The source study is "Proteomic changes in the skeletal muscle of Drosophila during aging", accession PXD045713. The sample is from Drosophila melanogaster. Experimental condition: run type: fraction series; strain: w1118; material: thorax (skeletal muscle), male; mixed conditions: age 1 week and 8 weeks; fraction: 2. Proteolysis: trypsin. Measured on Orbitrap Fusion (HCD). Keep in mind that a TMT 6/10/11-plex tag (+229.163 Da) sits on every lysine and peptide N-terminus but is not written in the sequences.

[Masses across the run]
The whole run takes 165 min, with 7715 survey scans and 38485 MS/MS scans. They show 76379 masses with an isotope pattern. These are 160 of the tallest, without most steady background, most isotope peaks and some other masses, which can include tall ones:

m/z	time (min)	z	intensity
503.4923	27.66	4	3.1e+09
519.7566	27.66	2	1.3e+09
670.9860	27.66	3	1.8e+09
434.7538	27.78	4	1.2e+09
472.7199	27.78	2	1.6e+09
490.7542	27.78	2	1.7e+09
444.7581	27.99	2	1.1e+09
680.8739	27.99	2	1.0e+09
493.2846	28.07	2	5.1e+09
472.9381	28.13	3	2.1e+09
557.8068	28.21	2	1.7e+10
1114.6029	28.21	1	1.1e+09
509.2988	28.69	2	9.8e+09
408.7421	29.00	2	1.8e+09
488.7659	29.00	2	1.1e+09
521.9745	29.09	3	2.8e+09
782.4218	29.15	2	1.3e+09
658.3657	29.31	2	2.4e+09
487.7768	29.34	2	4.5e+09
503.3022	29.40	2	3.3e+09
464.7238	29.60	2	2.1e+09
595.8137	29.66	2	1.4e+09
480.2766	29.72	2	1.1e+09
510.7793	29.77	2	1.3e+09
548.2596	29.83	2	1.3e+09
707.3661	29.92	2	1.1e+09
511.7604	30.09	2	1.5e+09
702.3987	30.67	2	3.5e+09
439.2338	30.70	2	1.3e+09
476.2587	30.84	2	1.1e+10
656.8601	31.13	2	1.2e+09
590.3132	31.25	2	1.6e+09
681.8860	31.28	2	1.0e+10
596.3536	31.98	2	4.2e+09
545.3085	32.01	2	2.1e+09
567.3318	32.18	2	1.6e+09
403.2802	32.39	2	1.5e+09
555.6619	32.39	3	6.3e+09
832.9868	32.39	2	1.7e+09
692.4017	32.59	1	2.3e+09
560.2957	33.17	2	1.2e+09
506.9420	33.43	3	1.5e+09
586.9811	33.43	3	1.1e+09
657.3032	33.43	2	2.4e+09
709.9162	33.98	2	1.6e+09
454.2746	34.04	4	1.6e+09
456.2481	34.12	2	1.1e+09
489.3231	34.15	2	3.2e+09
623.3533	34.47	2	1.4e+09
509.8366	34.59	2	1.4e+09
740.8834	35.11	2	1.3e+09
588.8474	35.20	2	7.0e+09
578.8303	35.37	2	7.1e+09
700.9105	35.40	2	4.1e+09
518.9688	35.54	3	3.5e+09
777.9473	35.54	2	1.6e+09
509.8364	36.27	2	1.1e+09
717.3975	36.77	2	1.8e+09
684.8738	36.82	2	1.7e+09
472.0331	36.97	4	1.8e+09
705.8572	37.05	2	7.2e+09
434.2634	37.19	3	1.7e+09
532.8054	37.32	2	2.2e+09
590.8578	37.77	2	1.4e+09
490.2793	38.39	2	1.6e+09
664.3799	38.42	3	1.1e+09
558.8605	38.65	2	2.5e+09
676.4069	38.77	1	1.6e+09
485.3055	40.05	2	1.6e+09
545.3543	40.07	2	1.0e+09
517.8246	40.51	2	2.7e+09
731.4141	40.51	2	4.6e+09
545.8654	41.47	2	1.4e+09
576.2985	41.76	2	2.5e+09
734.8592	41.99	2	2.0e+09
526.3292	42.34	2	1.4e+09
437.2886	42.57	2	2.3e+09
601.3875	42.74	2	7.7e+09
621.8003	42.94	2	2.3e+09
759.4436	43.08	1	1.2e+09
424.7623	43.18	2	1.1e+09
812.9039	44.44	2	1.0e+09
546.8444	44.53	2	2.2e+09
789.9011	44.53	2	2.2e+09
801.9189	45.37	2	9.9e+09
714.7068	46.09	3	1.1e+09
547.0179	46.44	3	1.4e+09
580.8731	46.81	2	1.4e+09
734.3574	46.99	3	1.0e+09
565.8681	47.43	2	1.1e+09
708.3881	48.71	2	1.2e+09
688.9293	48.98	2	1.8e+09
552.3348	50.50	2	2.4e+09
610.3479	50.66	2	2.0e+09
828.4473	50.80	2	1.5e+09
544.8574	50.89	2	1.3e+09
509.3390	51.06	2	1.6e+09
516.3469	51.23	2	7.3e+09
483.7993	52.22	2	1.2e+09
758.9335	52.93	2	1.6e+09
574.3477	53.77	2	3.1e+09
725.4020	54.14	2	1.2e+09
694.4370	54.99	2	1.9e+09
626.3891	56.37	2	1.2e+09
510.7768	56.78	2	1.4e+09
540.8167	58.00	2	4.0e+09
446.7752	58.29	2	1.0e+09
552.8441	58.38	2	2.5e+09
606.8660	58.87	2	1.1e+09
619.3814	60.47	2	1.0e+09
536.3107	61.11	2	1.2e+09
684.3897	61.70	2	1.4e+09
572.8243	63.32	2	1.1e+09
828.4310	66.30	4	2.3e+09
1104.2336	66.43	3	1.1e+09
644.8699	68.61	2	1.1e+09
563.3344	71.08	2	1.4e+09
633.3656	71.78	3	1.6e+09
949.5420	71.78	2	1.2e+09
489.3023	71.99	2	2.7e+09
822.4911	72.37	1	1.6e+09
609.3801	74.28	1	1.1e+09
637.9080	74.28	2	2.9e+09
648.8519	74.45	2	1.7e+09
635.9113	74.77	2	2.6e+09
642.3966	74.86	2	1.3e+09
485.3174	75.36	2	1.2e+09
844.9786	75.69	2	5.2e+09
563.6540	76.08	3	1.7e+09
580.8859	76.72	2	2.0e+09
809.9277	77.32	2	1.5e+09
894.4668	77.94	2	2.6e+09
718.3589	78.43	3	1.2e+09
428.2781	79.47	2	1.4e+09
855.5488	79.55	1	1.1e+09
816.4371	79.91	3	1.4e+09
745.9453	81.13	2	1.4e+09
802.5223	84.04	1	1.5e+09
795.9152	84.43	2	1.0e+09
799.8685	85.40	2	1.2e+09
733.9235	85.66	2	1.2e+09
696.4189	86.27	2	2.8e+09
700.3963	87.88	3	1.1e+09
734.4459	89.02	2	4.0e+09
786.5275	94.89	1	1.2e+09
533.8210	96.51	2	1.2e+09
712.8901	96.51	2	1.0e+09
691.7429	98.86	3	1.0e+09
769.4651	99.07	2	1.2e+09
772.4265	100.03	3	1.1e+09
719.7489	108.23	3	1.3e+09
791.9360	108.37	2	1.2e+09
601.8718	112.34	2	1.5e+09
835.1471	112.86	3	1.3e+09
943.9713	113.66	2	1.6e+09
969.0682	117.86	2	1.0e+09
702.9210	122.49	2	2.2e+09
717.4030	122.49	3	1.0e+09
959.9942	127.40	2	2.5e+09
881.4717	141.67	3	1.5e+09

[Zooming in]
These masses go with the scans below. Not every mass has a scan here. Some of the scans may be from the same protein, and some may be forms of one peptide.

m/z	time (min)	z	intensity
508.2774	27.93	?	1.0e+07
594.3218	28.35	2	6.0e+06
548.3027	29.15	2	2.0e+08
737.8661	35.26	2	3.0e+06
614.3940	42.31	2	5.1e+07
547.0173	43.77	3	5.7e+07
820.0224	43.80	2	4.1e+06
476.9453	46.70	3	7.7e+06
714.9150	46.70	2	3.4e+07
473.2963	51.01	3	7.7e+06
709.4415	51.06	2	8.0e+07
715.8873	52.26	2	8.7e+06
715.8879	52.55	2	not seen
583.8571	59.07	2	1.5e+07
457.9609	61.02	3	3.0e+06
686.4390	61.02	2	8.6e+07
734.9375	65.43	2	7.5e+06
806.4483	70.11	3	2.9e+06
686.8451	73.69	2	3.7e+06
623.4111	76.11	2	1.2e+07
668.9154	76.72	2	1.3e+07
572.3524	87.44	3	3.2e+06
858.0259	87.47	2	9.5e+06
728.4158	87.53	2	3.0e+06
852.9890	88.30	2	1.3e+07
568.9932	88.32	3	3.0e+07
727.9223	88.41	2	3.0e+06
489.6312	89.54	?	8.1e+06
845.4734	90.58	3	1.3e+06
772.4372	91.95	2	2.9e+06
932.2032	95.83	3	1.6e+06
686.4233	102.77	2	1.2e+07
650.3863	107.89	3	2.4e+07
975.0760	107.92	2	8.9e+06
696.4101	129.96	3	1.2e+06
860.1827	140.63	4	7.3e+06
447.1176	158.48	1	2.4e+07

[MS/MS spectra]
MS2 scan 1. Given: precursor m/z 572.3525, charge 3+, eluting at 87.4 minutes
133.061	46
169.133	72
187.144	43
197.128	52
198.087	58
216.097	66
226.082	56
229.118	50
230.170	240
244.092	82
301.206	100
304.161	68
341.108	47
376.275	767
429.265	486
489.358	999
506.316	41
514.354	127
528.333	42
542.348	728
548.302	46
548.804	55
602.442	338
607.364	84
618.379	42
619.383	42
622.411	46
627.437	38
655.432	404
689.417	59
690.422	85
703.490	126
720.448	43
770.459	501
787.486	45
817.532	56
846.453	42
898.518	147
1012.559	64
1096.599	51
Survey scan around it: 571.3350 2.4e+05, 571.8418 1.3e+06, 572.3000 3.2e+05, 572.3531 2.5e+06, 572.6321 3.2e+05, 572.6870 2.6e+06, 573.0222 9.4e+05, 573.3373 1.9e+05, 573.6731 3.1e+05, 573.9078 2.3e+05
Fragment assignments: int. NT-H2O 198.09; int. NT 216.10; int. LD 229.12; whole tag 230.17; int. DQ 244.09; b1 301.21; y1 376.28; b2 429.27; y2 489.36; a3 514.35; b3 542.35; y3 602.44; a4 627.44; b4 655.43; y4 703.49; b5 770.46; y5 817.53; b6 898.52; b7 1012.56
Peptide candidates:
- AQLLDQNTLLK (99%)
Source protein: General vesicular transport factor p115 (p115, Q9W3N6)

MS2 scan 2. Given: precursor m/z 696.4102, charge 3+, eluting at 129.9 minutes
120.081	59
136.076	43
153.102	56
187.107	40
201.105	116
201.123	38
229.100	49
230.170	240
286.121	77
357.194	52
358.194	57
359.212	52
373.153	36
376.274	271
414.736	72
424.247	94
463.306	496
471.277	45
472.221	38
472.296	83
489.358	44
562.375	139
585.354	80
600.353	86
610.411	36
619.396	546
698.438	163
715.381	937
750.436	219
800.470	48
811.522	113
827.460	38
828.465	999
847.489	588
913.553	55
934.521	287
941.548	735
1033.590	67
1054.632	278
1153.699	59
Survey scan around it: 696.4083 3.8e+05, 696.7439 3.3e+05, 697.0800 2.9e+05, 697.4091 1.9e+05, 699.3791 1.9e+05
Fragment assignments: int. VS 187.11; int. PM-CO 201.11; int. PM 229.10; whole tag 230.17; int. PMG 286.12; b1 359.21; int. SPMG 373.15; y1 376.27; y6++ 424.25; y2 463.31; int. PMGVS 472.22; b2 472.30; y3 562.38; b3 600.35; y4 619.40; b4 715.38; y5 750.44; a5 800.47; b5 828.47; y6 847.49; a6 913.55; y7 934.52; b6 941.55; y8 1033.59; b7 1054.63; b8 1153.70
Peptide candidates:
- ELQDLILVSPMGVSK (99%)
Source protein: General vesicular transport factor p115 (p115, Q9W3N6)

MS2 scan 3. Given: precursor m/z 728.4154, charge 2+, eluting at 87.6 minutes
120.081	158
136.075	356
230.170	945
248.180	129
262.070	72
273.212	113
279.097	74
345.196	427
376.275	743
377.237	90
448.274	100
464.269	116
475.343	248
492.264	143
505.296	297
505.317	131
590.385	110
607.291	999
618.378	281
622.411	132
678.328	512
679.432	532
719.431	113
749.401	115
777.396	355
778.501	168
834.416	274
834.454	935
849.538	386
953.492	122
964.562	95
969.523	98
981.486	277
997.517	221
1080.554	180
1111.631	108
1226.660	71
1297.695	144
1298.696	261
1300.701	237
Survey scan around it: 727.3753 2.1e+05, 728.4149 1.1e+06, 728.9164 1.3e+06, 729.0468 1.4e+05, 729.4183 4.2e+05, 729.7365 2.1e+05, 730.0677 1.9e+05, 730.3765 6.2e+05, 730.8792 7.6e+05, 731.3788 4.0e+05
Fragment assignments: immonium F 120.08; whole tag 230.17; b1 345.20; y1 376.28; a2 464.27; y2 475.34; b2 492.26; b3 607.29; y3 622.41; b4 678.33; y4 679.43; a5 749.40; b5 777.40; y5 778.50; b6 834.42; y6 849.54; a7 953.49; y7 964.56; b7 981.49; b8 1080.55; y8 1111.63
Peptide candidates:
- DFDAVGFVK (99%)
Source protein: ADP,ATP carrier protein (sesB, Q26365)

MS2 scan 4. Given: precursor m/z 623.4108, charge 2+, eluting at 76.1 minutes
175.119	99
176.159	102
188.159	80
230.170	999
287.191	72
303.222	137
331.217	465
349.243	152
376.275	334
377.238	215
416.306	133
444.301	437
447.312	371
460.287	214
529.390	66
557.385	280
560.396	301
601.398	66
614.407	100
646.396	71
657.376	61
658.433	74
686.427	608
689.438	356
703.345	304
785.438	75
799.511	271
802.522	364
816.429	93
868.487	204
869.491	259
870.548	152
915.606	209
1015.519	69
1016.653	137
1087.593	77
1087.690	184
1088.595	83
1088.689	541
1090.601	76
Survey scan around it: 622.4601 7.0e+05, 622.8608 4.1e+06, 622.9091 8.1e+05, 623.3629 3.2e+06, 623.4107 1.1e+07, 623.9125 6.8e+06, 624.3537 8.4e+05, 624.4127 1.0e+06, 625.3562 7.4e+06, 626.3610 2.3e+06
Fragment assignments: whole tag 230.17; a1 303.22; b1 331.22; y1 376.28; a2 416.31; b2 444.30; y2 447.31; a3 529.39; b3 557.39; y3 560.40; precursor-H2O++ 614.41; a4 658.43; b4 686.43; y4 689.44; b5 799.51; y5 802.52; b6 870.55; y6 915.61
Peptide candidates:
- TIIEIAK (99%)
Source protein: Dihydrolipoamide acetyltransferase component of pyruvate dehydrogenase complex (Dbct, Q9VXY3)

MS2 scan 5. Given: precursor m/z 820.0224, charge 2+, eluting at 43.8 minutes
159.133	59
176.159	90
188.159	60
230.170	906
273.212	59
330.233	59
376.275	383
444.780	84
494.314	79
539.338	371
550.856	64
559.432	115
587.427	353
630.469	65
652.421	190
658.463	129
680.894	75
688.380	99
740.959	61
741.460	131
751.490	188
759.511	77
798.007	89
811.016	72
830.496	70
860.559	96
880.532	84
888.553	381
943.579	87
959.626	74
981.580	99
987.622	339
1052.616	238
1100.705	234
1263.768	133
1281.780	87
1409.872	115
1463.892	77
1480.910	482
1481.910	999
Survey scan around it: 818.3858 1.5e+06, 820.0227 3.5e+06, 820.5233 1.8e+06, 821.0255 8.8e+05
Fragment assignments: whole tag 230.17; y1 376.28; b4++ 444.78; b5++ 494.31; y2 539.34; b6++ 550.86; a1 559.43; b1 587.43; a2 630.47; y3 652.42; b2 658.46; y4 751.49; b3 759.51; precursor-H2O++ 811.02; a4 860.56; y5 880.53; b4 888.55; a5 959.63; y6 981.58; b5 987.62; y7 1052.62; b6 1100.71; b7 1263.77
Peptide candidates:
- KATEVIYK (99%)
Source protein: ADP,ATP carrier protein (sesB, Q26365)

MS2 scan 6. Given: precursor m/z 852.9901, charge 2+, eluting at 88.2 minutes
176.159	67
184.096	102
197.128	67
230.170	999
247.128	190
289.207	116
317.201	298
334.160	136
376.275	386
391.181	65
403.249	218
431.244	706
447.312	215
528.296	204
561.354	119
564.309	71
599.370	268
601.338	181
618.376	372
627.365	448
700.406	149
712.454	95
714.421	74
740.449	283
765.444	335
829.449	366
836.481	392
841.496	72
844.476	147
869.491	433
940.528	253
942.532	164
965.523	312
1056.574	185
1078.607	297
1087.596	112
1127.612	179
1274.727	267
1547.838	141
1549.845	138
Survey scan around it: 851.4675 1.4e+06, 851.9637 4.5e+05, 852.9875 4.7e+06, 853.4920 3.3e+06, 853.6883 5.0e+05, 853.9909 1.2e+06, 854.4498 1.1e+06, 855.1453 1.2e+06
Fragment assignments: int. PV 197.13; whole tag 230.17; a1 289.21; b1 317.20; y1 376.28; a2 403.25; b2 431.24; y2 447.31; b3 528.30; y3 561.35; a4 599.37; y4 618.38; b4 627.37; a5 712.45; b5 740.45; y5 765.44; y6 836.48; a6 841.50; precursor-NH3++ 844.48; b6 869.49; b7 940.53; y7 965.52; y8 1078.61; b8 1087.60; y10 1274.73
Peptide candidates:
- SNPVLEAFGNAK (99%)
Source protein: Unconventional myosin IC (Myo61F, Q23979)

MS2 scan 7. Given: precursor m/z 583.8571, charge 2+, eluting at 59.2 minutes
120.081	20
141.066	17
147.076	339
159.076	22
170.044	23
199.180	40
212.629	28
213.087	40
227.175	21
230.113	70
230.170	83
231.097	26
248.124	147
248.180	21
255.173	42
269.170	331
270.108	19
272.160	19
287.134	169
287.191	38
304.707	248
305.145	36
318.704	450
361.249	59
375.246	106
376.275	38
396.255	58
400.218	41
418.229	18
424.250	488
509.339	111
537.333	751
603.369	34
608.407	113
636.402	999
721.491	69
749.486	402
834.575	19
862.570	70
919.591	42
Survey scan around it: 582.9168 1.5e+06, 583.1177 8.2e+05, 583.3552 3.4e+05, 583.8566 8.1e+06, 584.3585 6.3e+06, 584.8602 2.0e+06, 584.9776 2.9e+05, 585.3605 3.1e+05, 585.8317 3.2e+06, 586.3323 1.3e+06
Fragment assignments: int. GT-H2O 141.07; y1 147.08; int. GT 159.08; int. II-CO 199.18; int. II 227.18; y2-H2O 230.11; whole tag 230.17; y2-NH3 231.10; y2 248.12; int. IGT 272.16; y3-H2O 287.13; b1 287.19; y3 305.15; b4++ 318.70; b5++ 375.25; a2 396.26; y4-H2O 400.22; y4 418.23; b2 424.25; a3 509.34; b3 537.33; a4 608.41; b4 636.40; a5 721.49; b5 749.49; a6 834.58; b6 862.57; b7 919.59
Peptide candidates:
- GHLVIIGTQ (99%)
Source protein: Unconventional myosin IC (Myo61F, Q23979)

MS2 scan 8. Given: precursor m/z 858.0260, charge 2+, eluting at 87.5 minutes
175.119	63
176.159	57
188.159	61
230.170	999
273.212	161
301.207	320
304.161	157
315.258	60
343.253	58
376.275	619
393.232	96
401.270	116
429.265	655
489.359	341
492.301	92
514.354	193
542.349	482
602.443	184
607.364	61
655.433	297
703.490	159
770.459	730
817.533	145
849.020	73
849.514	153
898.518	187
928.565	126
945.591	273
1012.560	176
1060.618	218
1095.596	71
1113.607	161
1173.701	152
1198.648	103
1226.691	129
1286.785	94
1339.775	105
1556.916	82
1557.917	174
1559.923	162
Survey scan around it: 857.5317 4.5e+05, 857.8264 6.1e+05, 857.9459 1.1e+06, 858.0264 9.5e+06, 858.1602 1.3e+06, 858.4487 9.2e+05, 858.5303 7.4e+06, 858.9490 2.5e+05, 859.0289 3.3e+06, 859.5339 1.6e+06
The same neutral mass as scan 1, at another charge and at about the same time. Shared peaks include that scan's b5, b6, b7, y1, y2, y3, y4 and y5.
Fragment assignments: whole tag 230.17; a1 273.21; b1 301.21; y1 376.28; a2 401.27; b2 429.27; y2 489.36; a3 514.35; b3 542.35; y3 602.44; b4 655.43; y4 703.49; b5 770.46; y5 817.53; precursor-H2O++ 849.02; precursor-NH3++ 849.51; b6 898.52; y6-NH3 928.57; y6 945.59; b7 1012.56; y7 1060.62; b8-H2O 1095.60; b8 1113.61; y8 1173.70; b9 1226.69; y9 1286.79; b10 1339.78
Peptide candidates:
- AQLLDQNTLLK (99%)
Source protein: General vesicular transport factor p115 (p115, Q9W3N6)

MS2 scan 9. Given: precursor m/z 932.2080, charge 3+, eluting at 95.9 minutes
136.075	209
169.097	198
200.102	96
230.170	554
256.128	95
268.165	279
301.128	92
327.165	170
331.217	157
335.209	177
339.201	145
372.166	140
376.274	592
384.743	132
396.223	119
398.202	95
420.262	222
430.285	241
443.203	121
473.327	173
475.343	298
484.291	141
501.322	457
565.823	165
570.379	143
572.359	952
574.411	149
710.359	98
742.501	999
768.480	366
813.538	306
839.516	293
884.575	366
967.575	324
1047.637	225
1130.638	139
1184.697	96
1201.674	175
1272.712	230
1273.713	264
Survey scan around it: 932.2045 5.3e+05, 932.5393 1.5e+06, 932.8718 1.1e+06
Fragment assignments: immonium Y 136.08; int. AP 169.10; int. AQ 200.10; whole tag 230.17; int. APV 268.17; int. HY 301.13; b1 331.22; int. VAAP 339.20; int. AHY 372.17; y1 376.27; int. PVAQ 396.22; b2 430.29; int. AHYA 443.20; a3 473.33; y2 475.34; b3 501.32; b4 572.36; y3 574.41; y5 742.50; b6 768.48; y6 813.54; b7 839.52; y7 884.58; b8 967.58; y8 1047.64; b9 1130.64; y9 1184.70; b10 1201.67; b11 1272.71; b11 iso1 1273.71
Peptide candidates:
- TVAAPVAQYAAPAVAHYAAPAVVK (99%)
Source protein: RH13984p (Ccp84Ab, Q8SZL4)

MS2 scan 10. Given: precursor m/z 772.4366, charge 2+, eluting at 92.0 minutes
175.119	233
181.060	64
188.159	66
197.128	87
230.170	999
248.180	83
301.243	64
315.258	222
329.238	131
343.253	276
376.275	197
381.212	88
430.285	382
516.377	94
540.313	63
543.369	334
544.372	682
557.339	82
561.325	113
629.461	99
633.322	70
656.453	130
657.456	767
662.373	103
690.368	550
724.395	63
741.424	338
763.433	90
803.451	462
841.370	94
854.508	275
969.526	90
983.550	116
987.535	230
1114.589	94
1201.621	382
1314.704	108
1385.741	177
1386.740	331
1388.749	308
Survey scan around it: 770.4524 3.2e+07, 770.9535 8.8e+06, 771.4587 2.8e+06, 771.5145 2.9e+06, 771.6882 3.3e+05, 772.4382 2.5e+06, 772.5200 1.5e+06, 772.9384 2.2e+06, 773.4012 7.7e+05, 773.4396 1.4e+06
Fragment assignments: y1 175.12; int. PV 197.13; whole tag 230.17; a1 315.26; b1 343.25; int. PSPV 381.21; b2 430.29; y5-NH3 540.31; y5 557.34; b3 561.33; a4 662.37; b4 690.37; y7-NH3 724.40; y7 741.42; precursor-H2O++ 763.43; b5 803.45; y8 854.51; b7-H2O 969.53; y9 983.55; b7 987.54; y10 1114.59; y11 1201.62
Peptide candidates:
- LSMELPSPVVSR (99%)
Source protein: MIP05841p (Tdc2, A1Z6N4)

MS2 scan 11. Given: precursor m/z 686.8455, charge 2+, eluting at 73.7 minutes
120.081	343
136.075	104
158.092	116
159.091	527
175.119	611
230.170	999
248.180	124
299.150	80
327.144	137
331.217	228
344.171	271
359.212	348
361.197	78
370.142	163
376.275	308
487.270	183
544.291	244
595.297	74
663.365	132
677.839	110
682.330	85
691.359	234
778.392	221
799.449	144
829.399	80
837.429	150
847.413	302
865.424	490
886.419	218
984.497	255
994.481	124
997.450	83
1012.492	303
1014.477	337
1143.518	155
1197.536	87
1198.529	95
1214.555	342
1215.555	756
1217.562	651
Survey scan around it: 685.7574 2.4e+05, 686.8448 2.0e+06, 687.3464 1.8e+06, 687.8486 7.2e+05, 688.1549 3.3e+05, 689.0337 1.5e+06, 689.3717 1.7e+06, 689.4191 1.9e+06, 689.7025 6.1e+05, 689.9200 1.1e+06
Fragment assignments: immonium F 120.08; y1-NH3 158.09; immonium W 159.09; y1 175.12; whole tag 230.17; a1 331.22; y2-NH3 344.17; b1 359.21; y2 361.20; b2 487.27; b3 544.29; y4 595.30; a4 663.37; precursor-H2O++ 677.84; y5 682.33; b4 691.36; b5 778.39; y6 829.40; a6 837.43; b6-H2O 847.41; b6 865.42; y7 886.42; a7 984.50; b7-H2O 994.48; y8-NH3 997.45; b7 1012.49; y8 1014.48
Peptide candidates:
- EQGFSSFWR (99%)
Source protein: ADP,ATP carrier protein (sesB, Q26365)

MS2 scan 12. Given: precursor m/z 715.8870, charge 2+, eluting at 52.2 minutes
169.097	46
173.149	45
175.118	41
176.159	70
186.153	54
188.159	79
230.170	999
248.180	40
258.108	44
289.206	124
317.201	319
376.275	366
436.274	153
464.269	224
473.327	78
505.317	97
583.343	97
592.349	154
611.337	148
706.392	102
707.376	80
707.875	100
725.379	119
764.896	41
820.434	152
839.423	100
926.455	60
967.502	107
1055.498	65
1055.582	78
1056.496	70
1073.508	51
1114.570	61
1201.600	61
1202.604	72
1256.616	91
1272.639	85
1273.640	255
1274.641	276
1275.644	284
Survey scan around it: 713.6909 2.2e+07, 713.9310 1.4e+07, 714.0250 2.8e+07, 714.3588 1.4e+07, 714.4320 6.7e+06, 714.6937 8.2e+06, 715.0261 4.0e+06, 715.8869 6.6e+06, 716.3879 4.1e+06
Fragment assignments: whole tag 230.17; a1 289.21; b1 317.20; y1 376.28; a2 436.27; b2 464.27; y2 505.32; a3 583.34; y3 592.35; b3 611.34; y4 706.39; precursor-NH3++ 707.38; precursor-NH3++ iso1 707.88; b4 725.38; y5 820.43; b5 839.42; b6 926.46; y6 967.50; b7 1055.50; b7 iso1 1056.50; y7 1114.57
Peptide candidates:
- SFFNNSEK (99%)
Source protein: IP13529p (anon-21Cb, Q9VPM7)

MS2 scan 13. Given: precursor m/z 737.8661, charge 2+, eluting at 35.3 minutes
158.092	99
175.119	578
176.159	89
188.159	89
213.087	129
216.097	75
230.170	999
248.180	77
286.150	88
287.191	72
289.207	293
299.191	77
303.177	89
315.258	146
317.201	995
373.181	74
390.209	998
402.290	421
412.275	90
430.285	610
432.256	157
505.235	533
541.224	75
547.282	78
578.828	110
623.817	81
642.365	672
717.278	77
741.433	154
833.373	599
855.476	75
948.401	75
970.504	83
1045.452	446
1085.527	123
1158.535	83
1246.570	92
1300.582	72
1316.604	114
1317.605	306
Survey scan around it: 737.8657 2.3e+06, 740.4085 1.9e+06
Fragment assignments: y1-NH3 158.09; y1 175.12; int. PD 213.09; int. SQ 216.10; whole tag 230.17; y2-NH3 286.15; a1 289.21; y2 303.18; b1 317.20; y3-NH3 373.18; y3 390.21; a2 402.29; b2-H2O 412.28; b2 430.29; y4 505.24; int. PDVND 541.22; b4 642.37; y6-NH3 717.28; b5 741.43; y7 833.37; b6 855.48; y8 948.40; b7 970.50; y9 1045.45; b8 1085.53; y10 1158.54
Peptide candidates:
- SLPDVNDDSQR (99%)
Source protein: Sinuous (sinu, Q9VRM3)

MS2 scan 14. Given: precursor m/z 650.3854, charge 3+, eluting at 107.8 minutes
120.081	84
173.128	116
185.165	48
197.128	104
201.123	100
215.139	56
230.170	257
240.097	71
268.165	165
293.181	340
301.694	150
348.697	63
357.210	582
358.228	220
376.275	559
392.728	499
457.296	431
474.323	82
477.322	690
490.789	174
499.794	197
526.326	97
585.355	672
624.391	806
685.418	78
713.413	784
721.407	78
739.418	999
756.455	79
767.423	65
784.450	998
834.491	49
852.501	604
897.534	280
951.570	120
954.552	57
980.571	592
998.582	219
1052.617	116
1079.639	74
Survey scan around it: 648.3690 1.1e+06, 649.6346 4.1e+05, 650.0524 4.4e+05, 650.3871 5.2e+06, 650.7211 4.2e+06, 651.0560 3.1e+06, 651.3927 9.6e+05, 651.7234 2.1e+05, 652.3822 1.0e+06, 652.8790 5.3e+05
Fragment assignments: immonium F 120.08; int. TV-CO 173.13; int. LT-H2O 197.13; int. TV 201.12; int. LT 215.14; whole tag 230.17; b1 358.23; y1 376.28; b2 457.30; y2 477.32; b3 585.36; y3 624.39; a4 685.42; b4 713.41; y4-H2O 721.41; y4 739.42; a5 756.46; b5-NH3 767.42; b5 784.45; y5-H2O 834.49; y5 852.50; b6 897.53; y6 951.57; b7-H2O 980.57; b7 998.58; y7 1052.62; b8-H2O 1079.64
Peptide candidates:
- QVQQALTVIDFTK (99%)
Source protein: Unconventional myosin IC (Myo61F, Q23979)

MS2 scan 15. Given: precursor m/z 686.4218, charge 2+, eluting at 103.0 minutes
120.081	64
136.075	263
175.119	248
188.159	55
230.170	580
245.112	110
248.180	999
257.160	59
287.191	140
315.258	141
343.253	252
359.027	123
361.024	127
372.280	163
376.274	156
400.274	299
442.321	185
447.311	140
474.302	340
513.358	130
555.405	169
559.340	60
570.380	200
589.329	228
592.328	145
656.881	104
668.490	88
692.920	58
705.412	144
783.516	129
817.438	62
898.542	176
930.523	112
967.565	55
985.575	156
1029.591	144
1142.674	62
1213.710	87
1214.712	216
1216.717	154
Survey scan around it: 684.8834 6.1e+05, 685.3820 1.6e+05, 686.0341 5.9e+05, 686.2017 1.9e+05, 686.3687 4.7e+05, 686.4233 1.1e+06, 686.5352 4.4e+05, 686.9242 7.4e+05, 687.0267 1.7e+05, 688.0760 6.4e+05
Fragment assignments: y1 175.12; whole tag 230.17; y2-NH3 257.16; a1 315.26; b1 343.25; b2 442.32; y4 474.30; b3 555.41; y5 589.33; b4 668.49; b5 783.52; y7 817.44; b6 898.54; y8 930.52; b7-H2O 967.57; b7 985.58; y9 1029.59
Peptide candidates:
- LVLIDDSIVR (99%)
Source protein: Amidophosphoribosyltransferase (Prat, Q27601)

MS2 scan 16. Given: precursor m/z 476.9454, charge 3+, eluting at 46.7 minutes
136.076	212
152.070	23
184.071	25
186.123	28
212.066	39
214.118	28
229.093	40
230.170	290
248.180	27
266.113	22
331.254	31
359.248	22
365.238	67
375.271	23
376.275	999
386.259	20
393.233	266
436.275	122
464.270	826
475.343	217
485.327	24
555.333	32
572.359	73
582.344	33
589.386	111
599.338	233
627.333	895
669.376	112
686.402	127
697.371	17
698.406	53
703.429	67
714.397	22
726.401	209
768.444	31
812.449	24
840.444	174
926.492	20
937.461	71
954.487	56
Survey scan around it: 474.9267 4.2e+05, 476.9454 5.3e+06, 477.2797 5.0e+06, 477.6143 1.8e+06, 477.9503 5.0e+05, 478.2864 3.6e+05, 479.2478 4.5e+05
Fragment assignments: immonium Y 136.08; int. VN-CO 186.12; int. VN 214.12; int. NN 229.09; whole tag 230.17; y1-NH3 359.25; a1 365.24; y1 376.28; b1 393.23; a2 436.28; b2 464.27; y2 475.34; y3-NH3 572.36; y3 589.39; a3 599.34; b3 627.33; y4-NH3 686.40; a4 698.41; y4 703.43; b4 726.40; a5 812.45; b5 840.44; a6 926.49; b6-NH3 937.46; b6 954.49
Peptide candidates:
- YAYVNNVK (99%)
Source protein: GH21475p (Spn77Bc, Q9VPH9)

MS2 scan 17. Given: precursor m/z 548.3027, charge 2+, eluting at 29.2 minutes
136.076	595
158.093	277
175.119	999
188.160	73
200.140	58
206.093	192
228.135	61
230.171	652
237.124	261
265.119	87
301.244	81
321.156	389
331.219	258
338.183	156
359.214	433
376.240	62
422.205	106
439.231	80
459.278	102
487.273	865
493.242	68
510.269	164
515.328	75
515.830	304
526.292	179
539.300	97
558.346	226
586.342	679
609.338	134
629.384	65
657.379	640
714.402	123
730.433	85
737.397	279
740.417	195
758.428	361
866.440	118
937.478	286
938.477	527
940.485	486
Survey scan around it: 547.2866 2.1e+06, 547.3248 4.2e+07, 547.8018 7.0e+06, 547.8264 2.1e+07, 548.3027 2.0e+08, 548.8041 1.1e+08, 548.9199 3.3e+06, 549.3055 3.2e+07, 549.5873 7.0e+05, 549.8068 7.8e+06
Fragment assignments: immonium Y 136.08; y1-NH3 158.09; y1 175.12; int. QV-CO 200.14; int. QV 228.14; whole tag 230.17; int. TY-CO 237.12; int. TY 265.12; y2-NH3 321.16; a1 331.22; y2 338.18; b1 359.21; y3-NH3 422.21; y3 439.23; a2 459.28; b2 487.27; y4-NH3 493.24; y4 510.27; precursor-H2O++ 539.30; a3 558.35; b3 586.34; y5 609.34; a4 629.38; b4 657.38; a5 730.43; y6 737.40; b5-H2O 740.42; b5 758.43
Peptide candidates:
- EQVATYR (99%)
Source protein: Pericardine (prc, Q9U617)

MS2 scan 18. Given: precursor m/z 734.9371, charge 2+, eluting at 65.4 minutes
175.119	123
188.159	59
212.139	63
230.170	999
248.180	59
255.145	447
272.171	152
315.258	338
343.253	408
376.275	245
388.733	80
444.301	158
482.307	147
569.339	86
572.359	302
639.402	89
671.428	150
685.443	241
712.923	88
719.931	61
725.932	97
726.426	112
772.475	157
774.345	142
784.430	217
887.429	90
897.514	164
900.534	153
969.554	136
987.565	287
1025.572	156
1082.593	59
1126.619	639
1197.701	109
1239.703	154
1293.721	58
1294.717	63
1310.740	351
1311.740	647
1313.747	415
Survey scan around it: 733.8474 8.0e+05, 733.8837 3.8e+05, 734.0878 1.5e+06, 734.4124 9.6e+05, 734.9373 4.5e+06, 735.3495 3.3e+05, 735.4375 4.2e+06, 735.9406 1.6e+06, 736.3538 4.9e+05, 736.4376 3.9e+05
Fragment assignments: y1 175.12; whole tag 230.17; y2-NH3 255.15; y2 272.17; a1 315.26; b1 343.25; b2 444.30; y4 482.31; y5 569.34; b3 572.36; b4 685.44; precursor-H2O++ 725.93; precursor-NH3++ 726.43; b5 772.48; y7 784.43; y8 897.51; b6 900.53; b7-H2O 969.55; b7 987.57; y9 1025.57; y10 1126.62; b9 1197.70
Peptide candidates:
- ITQLSQSPLPR (99%)
Source protein: Nuclear factor I, isoform B (NfI, Q86P06)

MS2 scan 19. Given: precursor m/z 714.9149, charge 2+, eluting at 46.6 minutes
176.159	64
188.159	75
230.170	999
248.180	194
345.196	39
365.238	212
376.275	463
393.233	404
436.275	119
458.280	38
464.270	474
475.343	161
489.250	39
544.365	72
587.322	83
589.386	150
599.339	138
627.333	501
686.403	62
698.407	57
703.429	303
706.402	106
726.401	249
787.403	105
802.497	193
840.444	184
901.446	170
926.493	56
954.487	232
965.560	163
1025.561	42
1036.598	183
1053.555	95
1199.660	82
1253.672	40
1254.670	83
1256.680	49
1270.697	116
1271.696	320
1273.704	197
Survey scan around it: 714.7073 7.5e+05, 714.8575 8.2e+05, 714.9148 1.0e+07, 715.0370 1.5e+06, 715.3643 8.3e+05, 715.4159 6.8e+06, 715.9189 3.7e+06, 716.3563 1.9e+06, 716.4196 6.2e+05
The same neutral mass as scan 16, in a different charge state and at about the same time. Recurring here: scan 16's b3, b4, b5, b6, y1, y2, y3 and y4.
Fragment assignments: whole tag 230.17; a1 365.24; y1 376.28; b1 393.23; a2 436.28; b2 464.27; y2 475.34; y3 589.39; a3 599.34; b3 627.33; y4-NH3 686.40; a4 698.41; y4 703.43; precursor-NH3++ 706.40; b4 726.40; y5 802.50; b5 840.44; a6 926.49; b6 954.49; y6 965.56; a7 1025.56; y7 1036.60; b7 1053.56
Peptide candidates:
- YAYVNNVK (99%)
Source protein: GH21475p (Spn77Bc, Q9VPH9)

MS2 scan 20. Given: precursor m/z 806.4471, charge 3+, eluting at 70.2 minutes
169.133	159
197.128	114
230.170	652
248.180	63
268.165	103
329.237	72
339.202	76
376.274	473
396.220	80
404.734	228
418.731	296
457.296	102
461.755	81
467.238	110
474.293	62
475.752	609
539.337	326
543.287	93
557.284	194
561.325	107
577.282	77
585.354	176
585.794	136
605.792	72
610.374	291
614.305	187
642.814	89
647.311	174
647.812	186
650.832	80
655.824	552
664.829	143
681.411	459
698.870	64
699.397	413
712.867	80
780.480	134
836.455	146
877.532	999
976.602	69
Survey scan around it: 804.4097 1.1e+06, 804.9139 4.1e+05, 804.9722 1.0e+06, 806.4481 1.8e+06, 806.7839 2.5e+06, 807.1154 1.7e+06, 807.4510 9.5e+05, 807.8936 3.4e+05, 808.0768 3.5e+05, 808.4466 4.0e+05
Fragment assignments: int. VP-CO 169.13; int. VP 197.13; whole tag 230.17; int. PVA 268.17; b1 329.24; int. PVAA 339.20; y1 376.27; b6++ 418.73; b3 457.30; b7-NH3++ 467.24; b7++ 475.75; y2 539.34; b8++ 557.28; b9-NH3++ 577.28; b4 585.35; b9++ 585.79; b10-NH3++ 605.79; y3 610.37; b10++ 614.31; b11-H2O++ 655.82; b11++ 664.83; y4 681.41; b5 699.40; y5 780.48; b6 836.46; y6 877.53; y7 976.60
Peptide candidates:
- VGAQNHNYGGTLVPVAAYK (99%)
Source protein: Trypsin iota (iotaTry, P52905)

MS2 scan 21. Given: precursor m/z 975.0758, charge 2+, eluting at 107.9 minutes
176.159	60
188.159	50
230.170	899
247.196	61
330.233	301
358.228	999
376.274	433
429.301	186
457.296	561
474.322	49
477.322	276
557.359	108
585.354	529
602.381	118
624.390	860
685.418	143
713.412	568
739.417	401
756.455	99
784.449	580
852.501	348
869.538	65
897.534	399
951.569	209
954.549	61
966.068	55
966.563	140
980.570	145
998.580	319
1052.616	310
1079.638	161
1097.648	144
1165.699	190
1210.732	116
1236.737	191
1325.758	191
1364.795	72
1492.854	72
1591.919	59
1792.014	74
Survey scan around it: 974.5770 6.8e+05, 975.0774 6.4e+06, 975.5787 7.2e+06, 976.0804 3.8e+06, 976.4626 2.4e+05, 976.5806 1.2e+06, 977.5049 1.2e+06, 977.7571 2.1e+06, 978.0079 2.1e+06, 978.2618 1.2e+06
Same neutral mass as scan 14, in a different charge state and at about the same time. Recurring here: that scan's b7, y1, y2, y3, y4, y5, y6 and y7.
Fragment assignments: whole tag 230.17; a1 330.23; b1 358.23; y1 376.27; a2 429.30; b2 457.30; y2 477.32; a3 557.36; b3 585.35; y3 624.39; a4 685.42; b4 713.41; y4 739.42; a5 756.46; b5 784.45; y5 852.50; a6 869.54; b6 897.53; y6 951.57; precursor-H2O++ 966.07; precursor-NH3++ 966.56; b7-H2O 980.57; b7 998.58; y7 1052.62; b8-H2O 1079.64; b8 1097.65; y8 1165.70; b9 1210.73; y9 1236.74; b10 1325.76; y10 1364.80; y11 1492.85; y12 1591.92
Peptide candidates:
- QVQQALTVIDFTK (99%)
Source protein: Unconventional myosin IC (Myo61F, Q23979)

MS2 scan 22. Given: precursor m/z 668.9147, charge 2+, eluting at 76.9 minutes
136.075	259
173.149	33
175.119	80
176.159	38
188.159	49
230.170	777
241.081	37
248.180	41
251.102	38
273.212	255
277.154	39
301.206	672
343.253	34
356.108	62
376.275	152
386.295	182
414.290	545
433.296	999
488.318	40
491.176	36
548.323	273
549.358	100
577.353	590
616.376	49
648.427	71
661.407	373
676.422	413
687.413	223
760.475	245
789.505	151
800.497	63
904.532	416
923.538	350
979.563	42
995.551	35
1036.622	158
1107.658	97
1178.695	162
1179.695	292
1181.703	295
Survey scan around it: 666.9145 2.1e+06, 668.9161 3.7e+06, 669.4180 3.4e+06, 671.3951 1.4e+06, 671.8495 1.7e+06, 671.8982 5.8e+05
Fragment assignments: immonium Y 136.08; whole tag 230.17; a1 273.21; int. IY 277.15; b1 301.21; y1 376.28; a2 386.30; b2 414.29; y2 433.30; y3 548.32; a3 549.36; b3 577.35; a4 648.43; y4 661.41; b4 676.42; y5 760.48; b5 789.51; b6 904.53; y6 923.54; y7 1036.62
Peptide candidates:
- AIYVLDGK (99%)
Source protein: Unconventional myosin IC (Myo61F, Q23979)

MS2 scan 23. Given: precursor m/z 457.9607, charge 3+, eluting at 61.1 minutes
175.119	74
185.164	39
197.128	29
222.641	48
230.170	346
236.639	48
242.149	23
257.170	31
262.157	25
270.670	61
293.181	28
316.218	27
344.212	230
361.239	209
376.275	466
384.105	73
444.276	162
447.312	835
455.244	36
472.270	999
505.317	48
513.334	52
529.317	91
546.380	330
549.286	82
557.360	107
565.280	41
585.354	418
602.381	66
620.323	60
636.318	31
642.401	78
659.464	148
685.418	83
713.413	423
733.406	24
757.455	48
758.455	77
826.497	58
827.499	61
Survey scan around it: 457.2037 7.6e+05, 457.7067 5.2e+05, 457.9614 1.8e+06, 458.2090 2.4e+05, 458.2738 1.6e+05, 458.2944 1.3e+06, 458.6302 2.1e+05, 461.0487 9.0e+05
Fragment assignments: whole tag 230.17; int. QL 242.15; a1 316.22; b1 344.21; y1 376.28; a2 444.28; y2 447.31; b2-NH3 455.24; b2 472.27; y3 546.38; a3 557.36; b3 585.35; y4 659.46; a4 685.42; b4 713.41; b5 826.50; b5 iso1 827.50
Peptide candidates:
- NQLQLVAK (99%)
Source protein: Dihydrolipoamide acetyltransferase component of pyruvate dehydrogenase complex (Dbct, Q9VXY3)

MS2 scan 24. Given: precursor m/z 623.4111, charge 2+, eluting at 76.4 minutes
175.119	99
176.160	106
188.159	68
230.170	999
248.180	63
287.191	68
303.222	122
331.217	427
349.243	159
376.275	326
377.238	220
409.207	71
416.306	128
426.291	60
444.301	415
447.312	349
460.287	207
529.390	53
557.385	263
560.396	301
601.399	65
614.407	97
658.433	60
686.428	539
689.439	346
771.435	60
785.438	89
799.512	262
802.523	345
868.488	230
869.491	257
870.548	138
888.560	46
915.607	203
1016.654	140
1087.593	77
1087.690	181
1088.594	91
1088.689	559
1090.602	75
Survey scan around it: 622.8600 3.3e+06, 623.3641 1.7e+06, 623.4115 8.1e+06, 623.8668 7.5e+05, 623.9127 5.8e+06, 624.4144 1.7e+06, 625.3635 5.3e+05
The same precursor as scan 4 and at about the same time. Shared peaks include that scan's b5, b6, y1, y2, y3, y4, y5 and y6.
Fragment assignments: whole tag 230.17; a1 303.22; b1 331.22; y1 376.28; a2 416.31; b2-H2O 426.29; b2 444.30; y2 447.31; a3 529.39; b3 557.39; y3 560.40; precursor-H2O++ 614.41; a4 658.43; b4 686.43; y4 689.44; b5 799.51; y5 802.52; b6 870.55; y6 915.61
Peptide candidates:
- TIIEIAK (99%)
Source protein: Dihydrolipoamide acetyltransferase component of pyruvate dehydrogenase complex (Dbct, Q9VXY3)

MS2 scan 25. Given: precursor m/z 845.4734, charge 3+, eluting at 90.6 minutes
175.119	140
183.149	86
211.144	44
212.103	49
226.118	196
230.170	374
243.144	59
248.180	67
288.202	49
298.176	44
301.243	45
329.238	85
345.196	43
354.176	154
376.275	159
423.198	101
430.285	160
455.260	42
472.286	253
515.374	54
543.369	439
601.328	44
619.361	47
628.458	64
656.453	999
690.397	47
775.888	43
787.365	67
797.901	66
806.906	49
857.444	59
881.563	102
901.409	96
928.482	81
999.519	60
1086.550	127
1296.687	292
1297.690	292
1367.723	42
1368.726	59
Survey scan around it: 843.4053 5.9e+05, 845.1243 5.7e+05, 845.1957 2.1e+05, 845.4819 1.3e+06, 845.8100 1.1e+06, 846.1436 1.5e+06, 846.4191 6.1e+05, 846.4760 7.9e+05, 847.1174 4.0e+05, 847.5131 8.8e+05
Fragment assignments: y1 175.12; int. IP-CO 183.15; int. IP 211.14; int. PQ 226.12; whole tag 230.17; y2 288.20; int. PLS 298.18; a1 301.24; b1 329.24; int. PQQ 354.18; b2 430.29; y4-NH3 455.26; y4 472.29; a3 515.37; b3 543.37; y5 601.33; a4 628.46; b4 656.45; y7 857.44; b6 881.56; y8 928.48; y9 999.52; y10 1086.55; y12 1296.69; y12 iso1 1297.69; y13 1367.72; y13 iso1 1368.73
Peptide candidates:
- VTLIPQQSAAPLSAAQQEPSIR (99%)
Source protein: GEO07911p1 (Dmel\CG3746, Q9W225)
Apparently also in the isolation window: DTPEDNPNIPFEFTAENK [z=3] - y1 376.28; y3 619.36; y4 690.40; b5 787.37; b6 901.41

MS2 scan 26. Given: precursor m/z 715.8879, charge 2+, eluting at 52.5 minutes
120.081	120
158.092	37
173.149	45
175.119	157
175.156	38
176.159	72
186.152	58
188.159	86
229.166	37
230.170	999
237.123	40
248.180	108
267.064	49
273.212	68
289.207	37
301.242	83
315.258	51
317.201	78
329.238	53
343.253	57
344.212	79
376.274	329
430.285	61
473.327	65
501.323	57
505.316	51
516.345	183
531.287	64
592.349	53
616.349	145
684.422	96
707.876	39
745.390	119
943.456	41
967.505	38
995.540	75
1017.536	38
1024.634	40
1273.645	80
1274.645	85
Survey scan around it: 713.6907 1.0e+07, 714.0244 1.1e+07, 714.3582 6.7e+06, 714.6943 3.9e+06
Same precursor as scan 12 and at about the same time. Recurring here: that scan's b1, y1, y2, y3 and y6.
Fragment assignments: immonium F 120.08; whole tag 230.17; a1 289.21; b1 317.20; y1 376.27; y2 505.32; y3 592.35; y6 967.51
Peptide candidates:
- SFFNNSEK (99%)
Source protein: IP13529p (anon-21Cb, Q9VPM7)

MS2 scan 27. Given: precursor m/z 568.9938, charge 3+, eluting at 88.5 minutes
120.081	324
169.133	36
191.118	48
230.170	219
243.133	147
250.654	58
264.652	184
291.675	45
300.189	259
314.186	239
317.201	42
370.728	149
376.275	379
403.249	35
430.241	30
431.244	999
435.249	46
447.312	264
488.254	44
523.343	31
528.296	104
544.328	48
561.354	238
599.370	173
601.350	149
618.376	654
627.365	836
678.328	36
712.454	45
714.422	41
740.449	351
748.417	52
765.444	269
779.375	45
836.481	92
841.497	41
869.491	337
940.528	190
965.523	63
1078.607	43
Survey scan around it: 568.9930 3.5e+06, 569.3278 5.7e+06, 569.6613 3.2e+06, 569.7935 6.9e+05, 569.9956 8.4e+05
Same neutral mass as scan 6, in a different charge state and at about the same time. Recurring here: scan 6's y1, y2, y3, y4, y5, y6, y7 and y8.
Fragment assignments: immonium F 120.08; whole tag 230.17; int. LE 243.13; b1 317.20; y1 376.28; a2 403.25; b2 431.24; y2 447.31; b3 528.30; y3-NH3 544.33; y3 561.35; a4 599.37; y4-NH3 601.35; y4 618.38; b4 627.37; a5 712.45; b5 740.45; y5-NH3 748.42; y5 765.44; y6 836.48; a6 841.50; b6 869.49; b7 940.53; y7 965.52; y8 1078.61
Peptide candidates:
- SNPVLEAFGNAK (99%)
Source protein: Unconventional myosin IC (Myo61F, Q23979)

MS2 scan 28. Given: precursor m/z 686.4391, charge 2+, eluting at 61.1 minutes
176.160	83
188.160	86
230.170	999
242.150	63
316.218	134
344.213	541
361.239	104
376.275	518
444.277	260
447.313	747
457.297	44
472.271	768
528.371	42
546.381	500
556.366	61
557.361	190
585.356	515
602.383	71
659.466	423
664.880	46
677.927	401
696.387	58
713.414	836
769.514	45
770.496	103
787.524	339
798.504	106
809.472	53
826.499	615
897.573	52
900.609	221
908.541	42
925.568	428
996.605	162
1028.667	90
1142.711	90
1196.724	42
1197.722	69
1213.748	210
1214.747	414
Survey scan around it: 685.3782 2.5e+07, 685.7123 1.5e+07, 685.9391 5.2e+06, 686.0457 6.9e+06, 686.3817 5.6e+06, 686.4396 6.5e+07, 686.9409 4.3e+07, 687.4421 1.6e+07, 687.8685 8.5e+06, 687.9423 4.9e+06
Same neutral mass as scan 23, at another charge and at about the same time. The peaks in common include scan 23's b2, b3, b4, b5, y1, y2, y3 and y4.
Fragment assignments: whole tag 230.17; int. QL 242.15; a1 316.22; b1 344.21; y1 376.28; a2 444.28; y2 447.31; b2 472.27; y3-H2O 528.37; y3 546.38; a3 557.36; b3 585.36; y4 659.47; precursor-NH3++ 677.93; b4-NH3 696.39; b4 713.41; y5-NH3 770.50; y5 787.52; a5 798.50; b5-NH3 809.47; b5 826.50; a6 897.57; y6 900.61; b6-NH3 908.54; b6 925.57; b7 996.61; y7 1028.67
Peptide candidates:
- NQLQLVAK (99%)
Source protein: Dihydrolipoamide acetyltransferase component of pyruvate dehydrogenase complex (Dbct, Q9VXY3)

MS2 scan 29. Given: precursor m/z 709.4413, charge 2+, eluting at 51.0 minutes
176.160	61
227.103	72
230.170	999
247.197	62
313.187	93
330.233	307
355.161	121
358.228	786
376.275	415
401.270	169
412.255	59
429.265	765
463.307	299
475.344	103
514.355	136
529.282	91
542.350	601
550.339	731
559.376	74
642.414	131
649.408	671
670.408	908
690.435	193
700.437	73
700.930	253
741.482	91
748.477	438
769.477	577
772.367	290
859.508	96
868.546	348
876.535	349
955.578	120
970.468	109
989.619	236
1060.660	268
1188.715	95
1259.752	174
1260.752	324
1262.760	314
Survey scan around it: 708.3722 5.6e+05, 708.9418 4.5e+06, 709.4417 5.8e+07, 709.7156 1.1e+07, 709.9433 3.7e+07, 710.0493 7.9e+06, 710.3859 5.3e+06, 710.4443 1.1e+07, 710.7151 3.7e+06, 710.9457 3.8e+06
Fragment assignments: whole tag 230.17; int. ALQ 313.19; a1 330.23; b1 358.23; y1 376.28; a2 401.27; int. ALQV 412.26; b2 429.27; y2 463.31; a3 514.36; b3 542.35; y3 550.34; a4 642.41; y4 649.41; b4 670.41; precursor-H2O++ 700.44; precursor-NH3++ 700.93; a5 741.48; y5 748.48; b5 769.48; y6-NH3 859.51; b6 868.55; y6 876.54; b7 955.58; y7 989.62; y8 1060.66
Peptide candidates:
- QALQVVSSK (99%)
Source protein: LD24657p (DmP29, Q9W0X3)

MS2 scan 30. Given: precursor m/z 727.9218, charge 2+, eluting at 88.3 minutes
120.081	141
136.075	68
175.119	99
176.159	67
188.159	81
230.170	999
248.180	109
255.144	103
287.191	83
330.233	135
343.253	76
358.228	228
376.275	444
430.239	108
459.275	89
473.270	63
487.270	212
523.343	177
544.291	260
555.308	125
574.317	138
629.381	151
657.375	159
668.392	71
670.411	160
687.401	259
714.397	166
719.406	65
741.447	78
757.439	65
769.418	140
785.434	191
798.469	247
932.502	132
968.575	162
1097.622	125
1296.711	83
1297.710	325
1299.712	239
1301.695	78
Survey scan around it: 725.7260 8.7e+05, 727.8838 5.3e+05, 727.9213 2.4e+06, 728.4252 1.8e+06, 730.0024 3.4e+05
Fragment assignments: immonium F 120.08; whole tag 230.17; a1 330.23; b1 358.23; y1 376.28; a2 459.28; b2 487.27; y2 523.34; b3 544.29; a4 629.38; b4 657.38; y3 670.41; b5 714.40; precursor-NH3++ 719.41; y4 741.45; a6 757.44; b6 785.43; y5 798.47; b7 932.50; y7 968.58; y8 1097.62
Peptide candidates:
- QEGIGAFFK (99%)
Source protein: a variant or close relative of ADP,ATP carrier protein (sesB, Q26365)

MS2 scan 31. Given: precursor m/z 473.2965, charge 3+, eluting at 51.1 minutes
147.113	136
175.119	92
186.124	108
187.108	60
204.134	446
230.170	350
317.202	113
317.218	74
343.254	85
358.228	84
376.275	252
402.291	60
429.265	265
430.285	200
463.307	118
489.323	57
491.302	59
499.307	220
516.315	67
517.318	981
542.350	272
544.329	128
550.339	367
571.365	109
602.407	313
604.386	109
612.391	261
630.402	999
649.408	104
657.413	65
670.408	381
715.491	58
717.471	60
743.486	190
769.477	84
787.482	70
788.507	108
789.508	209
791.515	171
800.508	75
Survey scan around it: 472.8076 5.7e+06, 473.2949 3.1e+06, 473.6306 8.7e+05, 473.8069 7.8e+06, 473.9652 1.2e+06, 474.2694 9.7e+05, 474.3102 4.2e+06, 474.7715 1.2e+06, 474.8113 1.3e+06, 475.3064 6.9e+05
Same neutral mass as scan 29, in a different charge state and at about the same time. Recurring here: that scan's b2, b3, b4, b5, y1, y2, y3 and y4.
Fragment assignments: whole tag 230.17; b1 358.23; y1 376.28; b2 429.27; y2 463.31; b3 542.35; y3 550.34; y4 649.41; b4 670.41; b5 769.48
Peptide candidates:
- QALQVVSSK (99%)
Source protein: LD24657p (DmP29, Q9W0X3)

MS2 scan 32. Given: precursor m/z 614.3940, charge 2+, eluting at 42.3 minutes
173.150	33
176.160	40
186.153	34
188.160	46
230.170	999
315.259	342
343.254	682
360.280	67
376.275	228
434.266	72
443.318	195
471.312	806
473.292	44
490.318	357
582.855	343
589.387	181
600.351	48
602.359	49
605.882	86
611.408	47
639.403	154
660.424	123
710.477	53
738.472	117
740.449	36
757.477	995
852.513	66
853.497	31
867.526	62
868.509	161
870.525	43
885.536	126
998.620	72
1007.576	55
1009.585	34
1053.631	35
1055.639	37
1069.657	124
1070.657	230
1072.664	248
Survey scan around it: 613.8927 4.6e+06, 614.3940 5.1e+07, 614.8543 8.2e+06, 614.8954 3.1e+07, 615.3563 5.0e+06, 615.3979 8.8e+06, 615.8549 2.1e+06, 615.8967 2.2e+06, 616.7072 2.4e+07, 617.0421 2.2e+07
Fragment assignments: whole tag 230.17; a1 315.26; b1 343.25; y1 376.28; a2 443.32; b2 471.31; y2-NH3 473.29; y2 490.32; y3 589.39; precursor-NH3++ 605.88; a4 611.41; b4 639.40; y4 660.42; a5 710.48; b5 738.47; y5-NH3 740.45; y5 757.48; b6 852.51; y6-NH3 868.51; y6 885.54
Peptide candidates:
- LQPAVNK (99%)
Source protein: Coiled-coil domain-containing protein 43 (Dmel\CG9586, M9PD03)

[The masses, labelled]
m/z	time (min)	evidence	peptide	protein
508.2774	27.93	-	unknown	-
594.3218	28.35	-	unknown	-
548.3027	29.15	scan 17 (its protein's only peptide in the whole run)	EQVATYR	prc (rests on one peptide)
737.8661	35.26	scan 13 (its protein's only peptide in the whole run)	SLPDVNDDSQR	sinu (rests on one peptide)
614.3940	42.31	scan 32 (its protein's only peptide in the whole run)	LQPAVNK	Coiled-coil domain-containing protein 43 (M9PD03) (rests on one peptide)
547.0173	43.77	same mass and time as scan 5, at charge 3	KATEVIYK	sesB
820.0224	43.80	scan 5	KATEVIYK	sesB
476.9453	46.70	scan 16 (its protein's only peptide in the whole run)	YAYVNNVK	Spn77Bc (rests on one peptide)
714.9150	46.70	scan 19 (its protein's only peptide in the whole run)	YAYVNNVK	Spn77Bc (rests on one peptide)
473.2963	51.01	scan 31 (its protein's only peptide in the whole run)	QALQVVSSK	DmP29 (rests on one peptide)
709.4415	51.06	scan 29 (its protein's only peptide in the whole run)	QALQVVSSK	DmP29 (rests on one peptide)
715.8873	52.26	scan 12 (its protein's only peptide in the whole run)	SFFNNSEK	anon-21Cb (rests on one peptide)
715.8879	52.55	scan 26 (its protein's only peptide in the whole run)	SFFNNSEK	anon-21Cb (rests on one peptide)
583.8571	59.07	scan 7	GHLVIIGTQ	Myo61F
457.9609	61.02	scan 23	NQLQLVAK	Dbct
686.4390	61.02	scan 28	NQLQLVAK	Dbct
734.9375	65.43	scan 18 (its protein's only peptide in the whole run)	ITQLSQSPLPR	NfI (rests on one peptide)
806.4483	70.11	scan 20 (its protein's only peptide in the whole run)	VGAQNHNYGGTLVPVAAYK	iotaTry (rests on one peptide)
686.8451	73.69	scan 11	EQGFSSFWR	sesB
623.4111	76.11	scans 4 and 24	TIIEIAK	Dbct
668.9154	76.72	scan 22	AIYVLDGK	Myo61F
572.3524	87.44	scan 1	AQLLDQNTLLK	p115
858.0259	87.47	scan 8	AQLLDQNTLLK	p115
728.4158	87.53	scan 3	DFDAVGFVK	sesB
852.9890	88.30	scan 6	SNPVLEAFGNAK	Myo61F
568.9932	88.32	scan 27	SNPVLEAFGNAK	Myo61F
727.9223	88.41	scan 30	QEGIGAFFK	a variant or close relative of sesB
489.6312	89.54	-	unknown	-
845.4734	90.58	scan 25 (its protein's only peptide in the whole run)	VTLIPQQSAAPLSAAQQEPSIR	GEO07911p1 (Q9W225) (rests on one peptide)
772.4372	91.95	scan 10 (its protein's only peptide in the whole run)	LSMELPSPVVSR	Tdc2 (rests on one peptide)
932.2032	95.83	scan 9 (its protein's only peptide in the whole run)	TVAAPVAQYAAPAVAHYAAPAVVK	Ccp84Ab (rests on one peptide)
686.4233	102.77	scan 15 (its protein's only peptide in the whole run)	LVLIDDSIVR	Prat (rests on one peptide)
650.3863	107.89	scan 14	QVQQALTVIDFTK	Myo61F
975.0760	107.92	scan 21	QVQQALTVIDFTK	Myo61F
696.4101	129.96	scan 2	ELQDLILVSPMGVSK	p115
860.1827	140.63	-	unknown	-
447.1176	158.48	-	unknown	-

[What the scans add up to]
- Scans 1, 2 and 8: 2 peptides of General vesicular transport factor p115 (p115, Q9W3N6). These scans cover residues 159-173 and 700-710 of its 836 residues.
- Scans 3, 5, 11 and 30: 4 peptides of ADP,ATP carrier protein (sesB, Q26365) or of its close relatives.
- Scans 4, 23, 24 and 28: 2 peptides of Dihydrolipoamide acetyltransferase component of pyruvate dehydrogenase complex (Dbct, Q9VXY3). These scans cover residues 273-280 and 348-354 of its 462 residues.
- Scans 6, 7, 14, 21, 22 and 27: 4 peptides of Unconventional myosin IC (Myo61F, Q23979). These scans cover residues 151-162, 260-272, 921-928 and 1027-1035 of its 1035 residues.